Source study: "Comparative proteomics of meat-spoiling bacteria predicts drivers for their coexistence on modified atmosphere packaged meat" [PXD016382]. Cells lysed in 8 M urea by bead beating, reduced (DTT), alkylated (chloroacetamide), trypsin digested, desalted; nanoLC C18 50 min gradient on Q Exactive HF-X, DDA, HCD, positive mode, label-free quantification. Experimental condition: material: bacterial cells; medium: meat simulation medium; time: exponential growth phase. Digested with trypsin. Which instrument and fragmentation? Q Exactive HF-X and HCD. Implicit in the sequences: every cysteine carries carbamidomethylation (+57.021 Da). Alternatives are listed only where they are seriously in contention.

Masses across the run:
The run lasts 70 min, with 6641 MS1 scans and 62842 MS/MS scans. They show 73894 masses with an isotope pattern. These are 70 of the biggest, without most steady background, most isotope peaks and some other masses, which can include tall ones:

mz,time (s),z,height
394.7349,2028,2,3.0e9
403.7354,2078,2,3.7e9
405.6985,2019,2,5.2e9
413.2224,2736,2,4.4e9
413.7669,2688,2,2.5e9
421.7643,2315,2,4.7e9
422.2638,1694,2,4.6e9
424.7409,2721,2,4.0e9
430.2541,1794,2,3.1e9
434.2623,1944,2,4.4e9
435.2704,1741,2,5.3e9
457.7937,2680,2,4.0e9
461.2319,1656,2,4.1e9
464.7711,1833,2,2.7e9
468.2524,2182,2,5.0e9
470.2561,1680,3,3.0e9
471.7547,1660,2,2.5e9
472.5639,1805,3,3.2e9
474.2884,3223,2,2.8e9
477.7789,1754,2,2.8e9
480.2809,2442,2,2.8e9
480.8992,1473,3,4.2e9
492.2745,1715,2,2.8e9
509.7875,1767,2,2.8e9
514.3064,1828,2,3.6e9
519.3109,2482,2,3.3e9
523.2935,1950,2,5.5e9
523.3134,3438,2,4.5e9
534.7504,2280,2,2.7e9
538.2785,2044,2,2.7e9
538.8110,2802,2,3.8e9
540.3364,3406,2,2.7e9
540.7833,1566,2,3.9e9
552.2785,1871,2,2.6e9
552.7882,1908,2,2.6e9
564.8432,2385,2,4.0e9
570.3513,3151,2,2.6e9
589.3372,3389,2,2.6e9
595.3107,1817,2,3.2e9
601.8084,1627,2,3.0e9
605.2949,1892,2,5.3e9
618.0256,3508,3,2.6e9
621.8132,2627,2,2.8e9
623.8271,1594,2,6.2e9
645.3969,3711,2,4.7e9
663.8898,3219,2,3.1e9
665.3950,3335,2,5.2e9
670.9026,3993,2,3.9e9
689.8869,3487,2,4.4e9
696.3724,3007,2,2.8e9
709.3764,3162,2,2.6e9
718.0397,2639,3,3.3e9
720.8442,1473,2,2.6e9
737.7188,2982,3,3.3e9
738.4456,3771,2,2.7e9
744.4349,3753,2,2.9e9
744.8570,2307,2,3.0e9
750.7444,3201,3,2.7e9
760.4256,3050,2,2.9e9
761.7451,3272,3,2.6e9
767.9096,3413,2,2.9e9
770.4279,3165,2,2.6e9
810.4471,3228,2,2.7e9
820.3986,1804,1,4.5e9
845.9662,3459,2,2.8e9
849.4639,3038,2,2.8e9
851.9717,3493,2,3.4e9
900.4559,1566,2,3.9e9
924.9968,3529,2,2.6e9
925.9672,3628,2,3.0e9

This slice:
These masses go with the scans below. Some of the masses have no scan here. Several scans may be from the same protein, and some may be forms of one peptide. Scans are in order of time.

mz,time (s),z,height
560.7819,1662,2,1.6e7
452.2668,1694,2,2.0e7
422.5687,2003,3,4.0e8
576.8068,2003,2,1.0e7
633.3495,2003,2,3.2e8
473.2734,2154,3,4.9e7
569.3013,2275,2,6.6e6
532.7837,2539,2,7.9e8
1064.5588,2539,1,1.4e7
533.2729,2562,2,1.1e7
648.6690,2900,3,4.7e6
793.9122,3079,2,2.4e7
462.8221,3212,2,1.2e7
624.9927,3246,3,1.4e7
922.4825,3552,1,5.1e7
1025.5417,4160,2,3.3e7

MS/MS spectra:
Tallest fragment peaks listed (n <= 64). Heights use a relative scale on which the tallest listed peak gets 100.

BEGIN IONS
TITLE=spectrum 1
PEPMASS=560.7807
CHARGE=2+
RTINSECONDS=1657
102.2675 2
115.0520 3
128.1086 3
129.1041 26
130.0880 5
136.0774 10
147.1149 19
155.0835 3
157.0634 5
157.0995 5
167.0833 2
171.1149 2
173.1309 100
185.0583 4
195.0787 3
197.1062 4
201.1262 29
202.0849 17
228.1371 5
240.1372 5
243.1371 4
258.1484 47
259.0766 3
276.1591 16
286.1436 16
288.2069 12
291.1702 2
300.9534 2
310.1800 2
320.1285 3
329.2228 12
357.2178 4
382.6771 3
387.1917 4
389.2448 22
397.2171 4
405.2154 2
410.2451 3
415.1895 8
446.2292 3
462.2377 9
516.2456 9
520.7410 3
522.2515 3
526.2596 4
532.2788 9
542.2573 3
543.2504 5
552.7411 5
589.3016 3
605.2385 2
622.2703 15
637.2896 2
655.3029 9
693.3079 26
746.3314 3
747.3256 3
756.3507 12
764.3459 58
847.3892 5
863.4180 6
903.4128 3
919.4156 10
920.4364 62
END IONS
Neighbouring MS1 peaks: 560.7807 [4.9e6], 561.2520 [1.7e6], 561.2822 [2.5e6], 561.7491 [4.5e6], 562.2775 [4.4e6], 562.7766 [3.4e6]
Assigned peaks:
129.10: y1-H2O
130.09: y1-NH3
147.11: y1
157.10: internal GV
171.11: internal IG
173.13: a2
201.13: b2
228.14: internal GVA
240.14: b3-H2O
258.15: b3
291.17: y3
329.22: a4
357.22: b4
382.68: y8++
405.22: y4
410.25: b5-H2O
462.24: y5
605.24: y6-NH3
622.27: y6
693.31: y7
746.33: y8-H2O
747.33: y8-NH3
764.35: y8
863.42: y9
903.41: y10-NH3
920.44: y10
Peptide: SIGVAACGNGSK - very high, 99%

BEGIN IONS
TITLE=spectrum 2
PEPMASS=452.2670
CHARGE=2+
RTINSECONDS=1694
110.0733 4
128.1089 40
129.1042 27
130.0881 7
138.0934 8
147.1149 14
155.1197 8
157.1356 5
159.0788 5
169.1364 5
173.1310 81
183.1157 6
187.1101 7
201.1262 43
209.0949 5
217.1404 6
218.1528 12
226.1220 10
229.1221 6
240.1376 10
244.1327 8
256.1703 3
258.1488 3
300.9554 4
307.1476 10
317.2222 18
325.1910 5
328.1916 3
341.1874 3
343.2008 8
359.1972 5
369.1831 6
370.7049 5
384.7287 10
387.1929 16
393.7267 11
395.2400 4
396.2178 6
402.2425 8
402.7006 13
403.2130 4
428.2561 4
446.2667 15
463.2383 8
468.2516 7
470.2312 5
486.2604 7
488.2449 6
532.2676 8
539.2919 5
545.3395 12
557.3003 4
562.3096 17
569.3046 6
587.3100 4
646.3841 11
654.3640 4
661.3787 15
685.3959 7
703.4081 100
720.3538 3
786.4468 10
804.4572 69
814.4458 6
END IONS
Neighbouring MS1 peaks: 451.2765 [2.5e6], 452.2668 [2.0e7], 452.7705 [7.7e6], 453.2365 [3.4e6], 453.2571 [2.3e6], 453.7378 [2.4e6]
Assigned peaks:
129.10: y1-H2O
130.09: y1-NH3
147.11: y1
159.08: internal TG
173.13: a2
183.12: b2-H2O
201.13: b2
218.15: y2
229.12: internal VE
240.14: b3-H2O
258.15: b3
317.22: y3
328.19: internal VEV
341.19: b4-H2O
343.20: y7-H2O++
359.20: b4
387.19: internal GTVE
393.73: y8-H2O++
428.26: y4-H2O
446.27: y4
545.34: y5
569.30: b6-H2O
587.31: b6
646.38: y6
685.40: y7-H2O
703.41: y7
786.45: y8-H2O
804.46: y8
Peptide: VTGTVEVAK - very high, 99%

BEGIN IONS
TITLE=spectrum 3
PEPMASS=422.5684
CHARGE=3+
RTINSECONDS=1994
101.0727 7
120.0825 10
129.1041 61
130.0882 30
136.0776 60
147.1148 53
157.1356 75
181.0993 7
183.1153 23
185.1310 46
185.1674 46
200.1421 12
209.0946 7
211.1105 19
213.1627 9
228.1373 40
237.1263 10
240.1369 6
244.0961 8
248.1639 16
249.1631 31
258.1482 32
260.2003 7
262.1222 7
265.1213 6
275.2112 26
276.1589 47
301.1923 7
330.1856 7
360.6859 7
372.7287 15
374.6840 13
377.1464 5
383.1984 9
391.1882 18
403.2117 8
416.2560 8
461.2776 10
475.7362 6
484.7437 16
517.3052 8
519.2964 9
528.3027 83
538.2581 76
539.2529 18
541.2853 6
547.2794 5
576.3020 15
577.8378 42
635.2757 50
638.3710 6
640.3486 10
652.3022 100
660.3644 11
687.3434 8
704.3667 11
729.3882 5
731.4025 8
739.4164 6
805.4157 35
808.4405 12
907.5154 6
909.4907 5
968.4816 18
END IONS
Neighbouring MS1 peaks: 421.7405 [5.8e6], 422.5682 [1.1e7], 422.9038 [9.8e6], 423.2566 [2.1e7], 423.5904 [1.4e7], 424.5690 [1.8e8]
Assigned peaks:
101.07: immonium Q
129.10: y1-H2O
130.09: y1-NH3
136.08: immonium Y
147.11: y1
157.14: a2
185.13: b2
275.21: y2
403.21: y7++
461.28: b4
475.74: y8-H2O++
484.74: y8++
541.29: y9++
576.30: y5
687.34: y6-NH3
704.37: y6
805.42: b7
968.48: y8
Peptide: LALYTQDADKK - very high, 99%

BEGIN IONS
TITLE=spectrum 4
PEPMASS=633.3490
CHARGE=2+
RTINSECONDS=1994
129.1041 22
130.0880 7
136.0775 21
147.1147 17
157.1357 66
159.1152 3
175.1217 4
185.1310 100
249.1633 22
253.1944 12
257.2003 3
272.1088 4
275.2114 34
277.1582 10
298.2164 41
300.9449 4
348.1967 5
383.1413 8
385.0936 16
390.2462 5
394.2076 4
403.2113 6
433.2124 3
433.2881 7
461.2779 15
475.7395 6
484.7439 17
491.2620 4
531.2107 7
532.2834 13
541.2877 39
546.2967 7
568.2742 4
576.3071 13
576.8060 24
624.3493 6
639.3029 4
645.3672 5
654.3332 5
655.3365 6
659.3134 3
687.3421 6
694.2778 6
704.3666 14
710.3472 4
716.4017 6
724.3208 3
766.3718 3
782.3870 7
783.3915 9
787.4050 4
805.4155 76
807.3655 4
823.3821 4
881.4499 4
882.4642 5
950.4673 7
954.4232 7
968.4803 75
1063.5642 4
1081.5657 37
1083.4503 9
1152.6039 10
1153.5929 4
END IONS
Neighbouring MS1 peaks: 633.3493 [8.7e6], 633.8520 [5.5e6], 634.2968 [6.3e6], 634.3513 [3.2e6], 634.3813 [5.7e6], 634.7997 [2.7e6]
Same neutral mass as scan 3, in a different charge state and at about the same time. Shared peaks include that scan's y1, y2, y5, y6, y7++, y8, y8++ and y9++.
Assigned peaks:
129.10: y1-H2O
130.09: y1-NH3
136.08: immonium Y
147.11: y1
157.14: a2
185.13: b2
249.16: internal LY-CO
257.20: y2-H2O
275.21: y2
277.16: internal LY
298.22: b3
348.20: internal ALY
394.21: y7-H2O++
403.21: y7++
433.29: a4
461.28: b4
475.74: y8-H2O++
484.74: y8++
532.28: y9-H2O++
541.29: y9++
576.31: y5
576.81: y10++
624.35: precursor-H2O++
687.34: y6-NH3
704.37: y6
787.41: b7-H2O
805.42: b7
950.47: y8-H2O
968.48: y8
1063.56: y9-H2O
1081.57: y9
1152.60: y10
Peptide: LALYTQDADKK - very high, 99%

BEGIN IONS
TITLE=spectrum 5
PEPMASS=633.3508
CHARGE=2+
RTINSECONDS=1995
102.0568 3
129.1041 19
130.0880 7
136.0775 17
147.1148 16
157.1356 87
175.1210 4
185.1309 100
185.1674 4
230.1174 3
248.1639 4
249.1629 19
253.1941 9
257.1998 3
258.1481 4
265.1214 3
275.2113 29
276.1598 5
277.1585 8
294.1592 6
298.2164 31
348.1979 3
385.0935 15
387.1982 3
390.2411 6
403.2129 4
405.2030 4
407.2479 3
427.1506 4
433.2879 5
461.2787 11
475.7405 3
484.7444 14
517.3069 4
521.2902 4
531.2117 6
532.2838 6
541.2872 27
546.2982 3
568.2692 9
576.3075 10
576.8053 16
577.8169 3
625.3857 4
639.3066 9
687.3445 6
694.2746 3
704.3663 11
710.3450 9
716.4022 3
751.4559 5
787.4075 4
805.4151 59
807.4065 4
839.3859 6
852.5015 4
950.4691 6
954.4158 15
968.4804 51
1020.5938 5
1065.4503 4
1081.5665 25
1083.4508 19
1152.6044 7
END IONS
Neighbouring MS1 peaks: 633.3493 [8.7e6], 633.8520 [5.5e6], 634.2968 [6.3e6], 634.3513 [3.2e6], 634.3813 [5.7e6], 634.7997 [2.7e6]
The same precursor as scan 4 and at about the same time. Recurring here: scan 4's y6, y7++, y8, y8++, y9, y9++, y10 and y10++.
Assigned peaks:
129.10: y1-H2O
130.09: y1-NH3
136.08: immonium Y
147.11: y1
157.14: a2
185.13: b2
230.12: internal TQ
249.16: internal LY-CO
257.20: y2-H2O
265.12: internal YT
275.21: y2
277.16: internal LY
298.22: b3
348.20: internal ALY
390.24: y3
403.21: y7++
433.29: a4
461.28: b4
475.74: y8-H2O++
484.74: y8++
532.28: y9-H2O++
541.29: y9++
576.31: y5
576.81: y10++
687.34: y6-NH3
704.37: y6
787.41: b7-H2O
805.42: b7
950.47: y8-H2O
968.48: y8
1081.57: y9
1152.60: y10
Peptide: LALYTQDADKK - very high, 99%

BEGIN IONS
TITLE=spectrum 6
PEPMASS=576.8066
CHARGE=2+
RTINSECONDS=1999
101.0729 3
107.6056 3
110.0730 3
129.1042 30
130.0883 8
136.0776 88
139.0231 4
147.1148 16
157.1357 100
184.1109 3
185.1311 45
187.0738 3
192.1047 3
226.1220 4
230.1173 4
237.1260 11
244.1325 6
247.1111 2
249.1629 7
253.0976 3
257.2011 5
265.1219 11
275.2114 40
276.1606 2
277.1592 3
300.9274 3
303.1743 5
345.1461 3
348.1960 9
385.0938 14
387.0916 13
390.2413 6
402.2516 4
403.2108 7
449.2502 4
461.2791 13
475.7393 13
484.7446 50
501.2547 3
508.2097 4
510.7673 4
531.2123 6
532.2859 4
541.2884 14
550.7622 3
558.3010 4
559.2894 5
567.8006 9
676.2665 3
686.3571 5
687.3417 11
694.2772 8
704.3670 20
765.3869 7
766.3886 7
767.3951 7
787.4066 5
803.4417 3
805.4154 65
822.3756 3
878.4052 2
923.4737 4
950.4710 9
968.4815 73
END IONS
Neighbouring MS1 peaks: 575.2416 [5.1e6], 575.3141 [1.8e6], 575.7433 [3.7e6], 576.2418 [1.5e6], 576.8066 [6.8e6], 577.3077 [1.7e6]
Relative to scan 3, the neutral mass is about 113.08 Da lighter. The two peak together, so the shorter may have broken off the longer in the ion source. The peaks in common include that scan's y1, y2, y6, y7++, y8, y8++ and y9++. Moved by the same mass: that scan's b4 to 348.20 (b3 here).
Assigned peaks:
101.07: immonium Q
129.10: y1-H2O
130.09: y1-NH3
136.08: immonium Y
147.11: y1
157.14: a2
185.13: b2
187.07: internal DA
230.12: internal TQ
237.13: internal YT-CO
244.13: internal DK
247.11: internal YT-H2O
249.16: internal LY-CO
257.20: y2-H2O
265.12: internal YT
275.21: y2
277.16: internal LY
345.15: internal TQD
348.20: b3
390.24: y3
403.21: y7++
449.25: b4
461.28: y4
475.74: y8-H2O++
484.74: y8++
508.21: internal YTQD
532.29: y9-H2O++
541.29: y9++
558.30: y5-H2O
559.29: b5-H2O
567.80: precursor-H2O++
686.36: y6-H2O
687.34: y6-NH3
704.37: y6
787.41: y7-H2O
805.42: y7
878.41: b8
950.47: y8-H2O
968.48: y8
Peptide: ALYTQDADKK - very high, 99%

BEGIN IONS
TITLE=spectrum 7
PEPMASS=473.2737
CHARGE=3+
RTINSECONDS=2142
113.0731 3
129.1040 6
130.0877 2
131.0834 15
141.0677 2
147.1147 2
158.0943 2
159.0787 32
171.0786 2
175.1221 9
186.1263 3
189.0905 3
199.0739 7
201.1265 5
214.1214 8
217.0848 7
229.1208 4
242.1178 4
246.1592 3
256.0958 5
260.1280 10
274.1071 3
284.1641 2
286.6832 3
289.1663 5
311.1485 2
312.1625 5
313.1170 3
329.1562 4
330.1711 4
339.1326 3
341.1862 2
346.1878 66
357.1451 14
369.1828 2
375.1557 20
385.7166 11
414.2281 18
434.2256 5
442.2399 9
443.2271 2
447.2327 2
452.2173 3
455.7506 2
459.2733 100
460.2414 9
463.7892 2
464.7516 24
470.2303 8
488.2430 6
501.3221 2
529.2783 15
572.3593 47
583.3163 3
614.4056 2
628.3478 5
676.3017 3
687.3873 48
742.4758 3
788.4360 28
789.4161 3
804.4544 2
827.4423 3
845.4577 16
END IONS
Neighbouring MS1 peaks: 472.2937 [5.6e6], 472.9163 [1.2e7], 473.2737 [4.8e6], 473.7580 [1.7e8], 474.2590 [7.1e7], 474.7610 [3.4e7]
Assigned peaks:
130.09: y1-NH3
147.11: y1
201.13: a2
229.12: b2
330.17: b3
369.18: b4-H2O
804.45: y8
Peptide: LDTGKVTGTVEVAK - high, 85%

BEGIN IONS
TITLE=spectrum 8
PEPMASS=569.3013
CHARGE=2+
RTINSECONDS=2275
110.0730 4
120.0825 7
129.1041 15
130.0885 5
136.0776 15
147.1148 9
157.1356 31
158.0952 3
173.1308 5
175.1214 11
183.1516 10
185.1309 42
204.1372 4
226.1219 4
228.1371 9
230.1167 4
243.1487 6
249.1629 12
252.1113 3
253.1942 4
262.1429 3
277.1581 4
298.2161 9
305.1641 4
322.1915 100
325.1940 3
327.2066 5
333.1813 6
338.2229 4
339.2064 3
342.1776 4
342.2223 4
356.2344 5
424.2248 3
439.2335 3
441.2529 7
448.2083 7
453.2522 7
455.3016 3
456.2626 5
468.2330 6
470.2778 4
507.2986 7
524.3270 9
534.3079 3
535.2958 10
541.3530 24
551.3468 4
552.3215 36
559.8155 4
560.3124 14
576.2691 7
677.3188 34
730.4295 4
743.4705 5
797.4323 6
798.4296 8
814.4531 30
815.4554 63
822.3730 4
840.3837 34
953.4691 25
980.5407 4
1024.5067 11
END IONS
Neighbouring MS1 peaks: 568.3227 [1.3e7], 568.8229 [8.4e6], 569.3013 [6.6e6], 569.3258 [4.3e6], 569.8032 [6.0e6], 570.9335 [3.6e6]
Compared with scan 3, the neutral mass is about 128.10 Da lighter. Shared peaks include scan 3's b2 and y1. Moved by the same mass: that scan's y5 to 448.21 (y4 here), y6 to 576.27 (y5 here), y8 to 840.38 (y7 here).
Assigned peaks:
129.10: y1-H2O
130.09: y1-NH3
136.08: immonium Y
147.11: y1
157.14: a2
185.13: b2
262.14: y2
298.22: b3
333.18: y3
448.21: y4
468.23: y8-H2O++
576.27: y5
677.32: y6
822.37: y7-H2O
840.38: y7
953.47: y8
1024.51: y9
Peptide: LALYTQDADK - very high, 99%

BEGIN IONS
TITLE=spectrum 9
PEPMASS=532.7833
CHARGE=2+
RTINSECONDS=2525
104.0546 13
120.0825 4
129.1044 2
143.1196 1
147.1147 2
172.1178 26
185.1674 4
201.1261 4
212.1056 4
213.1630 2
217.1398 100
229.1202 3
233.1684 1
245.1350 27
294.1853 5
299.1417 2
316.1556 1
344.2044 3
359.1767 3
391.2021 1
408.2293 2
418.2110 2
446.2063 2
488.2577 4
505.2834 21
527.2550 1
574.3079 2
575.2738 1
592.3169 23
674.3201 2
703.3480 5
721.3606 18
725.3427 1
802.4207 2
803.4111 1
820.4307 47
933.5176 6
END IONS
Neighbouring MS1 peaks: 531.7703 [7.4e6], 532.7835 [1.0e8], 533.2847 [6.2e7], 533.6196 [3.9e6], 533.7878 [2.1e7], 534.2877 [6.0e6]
Assigned peaks:
104.05: immonium M
120.08: immonium F
129.10: y1-H2O
147.11: y1
185.17: internal IV-CO
201.13: internal VE-CO
212.11: internal PN
213.16: internal IV
217.14: a2
229.12: internal VE
245.14: b2
294.19: y2
316.16: internal VES
344.20: b3
359.18: internal PNF
391.20: y3-NH3
408.23: y3
446.21: internal SPNF
488.26: y4-NH3
505.28: y4
574.31: y5-H2O
592.32: y5
703.35: y6-H2O
721.36: y6
802.42: y7-H2O
803.41: y7-NH3
820.43: y7
933.52: y8
Peptide: MIVESPNFK - very high, 99%

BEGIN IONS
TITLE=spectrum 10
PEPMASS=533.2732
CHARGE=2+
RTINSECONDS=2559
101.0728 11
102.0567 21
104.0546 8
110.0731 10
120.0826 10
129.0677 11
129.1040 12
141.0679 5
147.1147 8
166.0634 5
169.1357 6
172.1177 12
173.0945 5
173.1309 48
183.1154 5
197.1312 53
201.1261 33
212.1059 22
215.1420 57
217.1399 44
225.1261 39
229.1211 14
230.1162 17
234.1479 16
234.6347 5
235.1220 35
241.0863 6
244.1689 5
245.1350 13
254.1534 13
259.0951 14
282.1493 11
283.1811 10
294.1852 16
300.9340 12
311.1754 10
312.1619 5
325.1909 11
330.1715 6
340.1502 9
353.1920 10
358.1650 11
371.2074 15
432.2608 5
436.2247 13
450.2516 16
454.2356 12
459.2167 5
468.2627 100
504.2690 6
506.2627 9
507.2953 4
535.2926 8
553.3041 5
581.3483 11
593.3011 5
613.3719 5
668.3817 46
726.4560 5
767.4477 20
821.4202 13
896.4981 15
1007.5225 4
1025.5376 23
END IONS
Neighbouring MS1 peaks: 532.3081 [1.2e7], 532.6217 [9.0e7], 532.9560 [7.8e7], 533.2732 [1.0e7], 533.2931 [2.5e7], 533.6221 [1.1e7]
Against scan 9, this peptide measures about 0.98 Da heavier. The peaks in common include that scan's b2, y1 and y2. Shifted by that mass: scan 9's y4 to 506.26, y5 to 593.30, y7 to 821.42.
Assigned peaks:
102.06: immonium E
104.05: immonium M
120.08: immonium F
129.10: y1-H2O
147.11: y1
217.14: a2
245.14: b2
294.19: y2
506.26: y4
593.30: y5
821.42: y7
Peptide: MIVESPN(+0.98)FK - moderate, 65%

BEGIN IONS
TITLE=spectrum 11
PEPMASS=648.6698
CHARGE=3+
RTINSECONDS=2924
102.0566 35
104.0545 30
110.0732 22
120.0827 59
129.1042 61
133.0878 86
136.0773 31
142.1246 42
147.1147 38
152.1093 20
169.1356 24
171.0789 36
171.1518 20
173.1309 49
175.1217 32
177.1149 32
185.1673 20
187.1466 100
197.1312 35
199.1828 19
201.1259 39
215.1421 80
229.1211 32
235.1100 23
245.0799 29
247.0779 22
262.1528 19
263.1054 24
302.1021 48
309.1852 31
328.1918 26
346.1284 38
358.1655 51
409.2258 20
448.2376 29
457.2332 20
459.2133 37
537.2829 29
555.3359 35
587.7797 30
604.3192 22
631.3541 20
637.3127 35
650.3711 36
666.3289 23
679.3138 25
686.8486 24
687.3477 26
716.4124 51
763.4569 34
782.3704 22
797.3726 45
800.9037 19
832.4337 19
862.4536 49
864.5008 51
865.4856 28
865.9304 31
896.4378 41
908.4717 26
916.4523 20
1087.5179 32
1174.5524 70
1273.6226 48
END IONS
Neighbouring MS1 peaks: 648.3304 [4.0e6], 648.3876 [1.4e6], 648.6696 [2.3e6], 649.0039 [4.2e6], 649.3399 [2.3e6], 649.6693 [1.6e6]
Assigned peaks:
102.06: immonium E
120.08: immonium F
129.10: y1-H2O
136.08: immonium Y
147.11: y1
187.15: a2
197.13: b2-H2O
215.14: b2
328.19: internal DLV
346.13: internal TED
358.17: internal EDL
457.23: internal EDLV
459.21: b4
587.78: y10++
637.31: y11++
686.85: y12++
687.35: y12++ 13C
782.37: y6
800.90: y14++
1087.52: y9
1174.55: y10
1273.62: y11
Peptide: LTEDLVVSGTFYDKNDK - very high, 99%
Apparently also in the isolation window: MDGQTLLQYAR, charge 2, m/z 648.33; its peaks: y1 175.12, b2 247.08, y3 409.23, y4 537.28, y5 650.37, y6 763.46, y7 864.50

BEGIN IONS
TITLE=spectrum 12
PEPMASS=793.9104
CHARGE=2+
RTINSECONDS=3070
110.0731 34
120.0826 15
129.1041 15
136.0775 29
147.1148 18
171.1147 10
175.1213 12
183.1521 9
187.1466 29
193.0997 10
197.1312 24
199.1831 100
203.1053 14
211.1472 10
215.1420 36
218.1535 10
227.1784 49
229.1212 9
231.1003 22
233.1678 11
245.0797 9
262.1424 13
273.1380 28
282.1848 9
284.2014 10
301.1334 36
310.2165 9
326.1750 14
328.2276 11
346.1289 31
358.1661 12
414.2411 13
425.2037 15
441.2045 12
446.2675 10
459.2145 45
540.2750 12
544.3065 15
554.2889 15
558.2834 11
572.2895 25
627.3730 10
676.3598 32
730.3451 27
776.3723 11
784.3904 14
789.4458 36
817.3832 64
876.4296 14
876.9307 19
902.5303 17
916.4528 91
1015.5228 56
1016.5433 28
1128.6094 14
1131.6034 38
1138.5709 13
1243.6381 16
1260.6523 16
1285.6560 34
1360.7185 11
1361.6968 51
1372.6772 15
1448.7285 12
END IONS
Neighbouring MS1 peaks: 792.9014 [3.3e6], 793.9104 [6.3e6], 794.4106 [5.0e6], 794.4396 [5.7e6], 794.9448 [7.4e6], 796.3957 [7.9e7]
Compared with scan 11, this peptide measures about 357.18 Da lighter. The peaks in common include scan 11's b2, b4 and y1. Moved by the same mass: that scan's y9 to 730.35 (y6 here), y10 to 817.38 (y7 here), y11 to 916.45 (y8 here).
Assigned peaks:
120.08: immonium F
129.10: y1-H2O
136.08: immonium Y
147.11: y1
187.15: a2
197.13: b2-H2O
215.14: b2
262.14: y2
326.18: b3-H2O
346.13: internal TED
358.17: internal EDL
425.20: y3
441.20: b4-H2O
459.21: b4
554.29: b5-H2O
730.35: y6
817.38: y7
916.45: y8
1015.52: y9
1128.61: y10
1243.64: y11
1372.68: y12
Peptide: LTEDLVVSGTFYDK - very high, 99%

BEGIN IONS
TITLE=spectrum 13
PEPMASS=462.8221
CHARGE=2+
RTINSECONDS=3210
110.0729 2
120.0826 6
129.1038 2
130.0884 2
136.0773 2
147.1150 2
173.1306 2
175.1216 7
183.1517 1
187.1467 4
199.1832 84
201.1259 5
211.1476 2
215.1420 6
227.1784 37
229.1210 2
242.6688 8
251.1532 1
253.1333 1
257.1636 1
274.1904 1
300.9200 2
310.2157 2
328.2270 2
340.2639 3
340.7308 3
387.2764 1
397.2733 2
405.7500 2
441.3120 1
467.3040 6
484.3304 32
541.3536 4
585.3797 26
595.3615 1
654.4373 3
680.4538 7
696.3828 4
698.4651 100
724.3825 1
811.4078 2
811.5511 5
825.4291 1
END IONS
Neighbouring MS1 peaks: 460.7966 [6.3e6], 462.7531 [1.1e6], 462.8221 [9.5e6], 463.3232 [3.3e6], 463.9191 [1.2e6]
Assigned peaks:
175.12: y1
183.15: internal PL-CO
187.15: internal LT-CO
199.18: a2
211.15: internal PL
215.14: internal LT
227.18: b2
242.67: y4++
257.16: y2-NH3
274.19: y2
310.22: internal PLV
328.23: internal ILT
340.26: b3
340.73: y6-H2O++
387.28: y3
397.27: y7-H2O++
441.31: b4
467.30: y4-NH3
484.33: y4
585.38: y5
680.45: y6-H2O
698.47: y6
811.55: y7
Peptide: LILTPLVR - very high, 99%

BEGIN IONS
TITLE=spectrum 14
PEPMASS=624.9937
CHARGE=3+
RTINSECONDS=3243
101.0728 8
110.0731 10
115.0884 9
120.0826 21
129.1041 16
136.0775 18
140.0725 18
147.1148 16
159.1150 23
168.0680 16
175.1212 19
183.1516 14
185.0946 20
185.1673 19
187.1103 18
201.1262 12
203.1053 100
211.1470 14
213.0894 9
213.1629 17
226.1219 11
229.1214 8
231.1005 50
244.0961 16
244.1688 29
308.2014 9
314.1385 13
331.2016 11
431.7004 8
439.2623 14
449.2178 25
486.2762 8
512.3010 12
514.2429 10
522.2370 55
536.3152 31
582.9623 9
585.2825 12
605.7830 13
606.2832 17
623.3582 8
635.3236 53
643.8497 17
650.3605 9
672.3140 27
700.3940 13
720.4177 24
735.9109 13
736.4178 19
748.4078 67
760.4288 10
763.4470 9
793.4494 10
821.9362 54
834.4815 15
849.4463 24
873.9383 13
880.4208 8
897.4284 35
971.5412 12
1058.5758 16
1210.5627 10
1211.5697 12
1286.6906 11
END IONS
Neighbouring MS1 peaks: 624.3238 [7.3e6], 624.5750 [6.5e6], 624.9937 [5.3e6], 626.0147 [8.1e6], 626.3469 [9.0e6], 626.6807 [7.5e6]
Assigned peaks:
110.07: immonium H
120.08: immonium F
129.10: y1-H2O
147.11: y1
203.11: a2
213.09: b2-H2O
231.10: b2
244.10: internal GDA
244.17: y2
331.20: y3
486.28: y9++
643.85: y12++
650.36: y6
700.39: y13++
735.91: y14++
736.42: y14++ 13C
763.45: y7
821.94: y16++
834.48: y8
971.54: y9
1058.58: y10
1286.69: y12
Peptide: TEGDAIDLSHALAFTSPK - very high, 99%

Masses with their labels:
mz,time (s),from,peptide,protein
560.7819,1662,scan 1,SIGVAACGNGSK,Polymer-forming cytoskeletal protein (A0AAW9JY52)
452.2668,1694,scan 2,VTGTVEVAK,Polymer-forming cytoskeletal protein (A0AAW9JY52)
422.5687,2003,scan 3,LALYTQDADKK,Polymer-forming cytoskeletal protein (A0AAW9JY52)
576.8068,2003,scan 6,ALYTQDADKK,Polymer-forming cytoskeletal protein (A0AAW9JY52)
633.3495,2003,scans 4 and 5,LALYTQDADKK,Polymer-forming cytoskeletal protein (A0AAW9JY52)
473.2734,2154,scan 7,LDTGKVTGTVEVAK,Polymer-forming cytoskeletal protein (A0AAW9JY52)
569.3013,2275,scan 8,LALYTQDADK,Polymer-forming cytoskeletal protein (A0AAW9JY52)
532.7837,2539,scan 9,MIVESPNFK,Polymer-forming cytoskeletal protein (A0AAW9JY52)
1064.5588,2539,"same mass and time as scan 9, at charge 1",MIVESPNFK,Polymer-forming cytoskeletal protein (A0AAW9JY52)
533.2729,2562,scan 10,MIVESPN(+0.98)FK (uncertain),"Polymer-forming cytoskeletal protein (A0AAW9JY52), if the peptide is right"
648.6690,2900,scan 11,LTEDLVVSGTFYDKNDK,Polymer-forming cytoskeletal protein (A0AAW9JY52)
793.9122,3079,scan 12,LTEDLVVSGTFYDK,Polymer-forming cytoskeletal protein (A0AAW9JY52)
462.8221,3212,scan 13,LILTPLVR,MraY family glycosyltransferase (A0AAW9JTB8)
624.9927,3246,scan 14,TEGDAIDLSHALAFTSPK,ldh
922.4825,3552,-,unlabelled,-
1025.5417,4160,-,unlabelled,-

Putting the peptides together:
- Scans 1, 2, 3, 4, 5, 6, 7, 8, 9, 11 and 12: 9 peptides of Polymer-forming cytoskeletal protein (RAK27_12920, A0AAW9JY52). These scans cover residues 16-27, 78-94, 102-112, 124-132 and 173-186 of its 186 residues. Scan 10 may belong here too.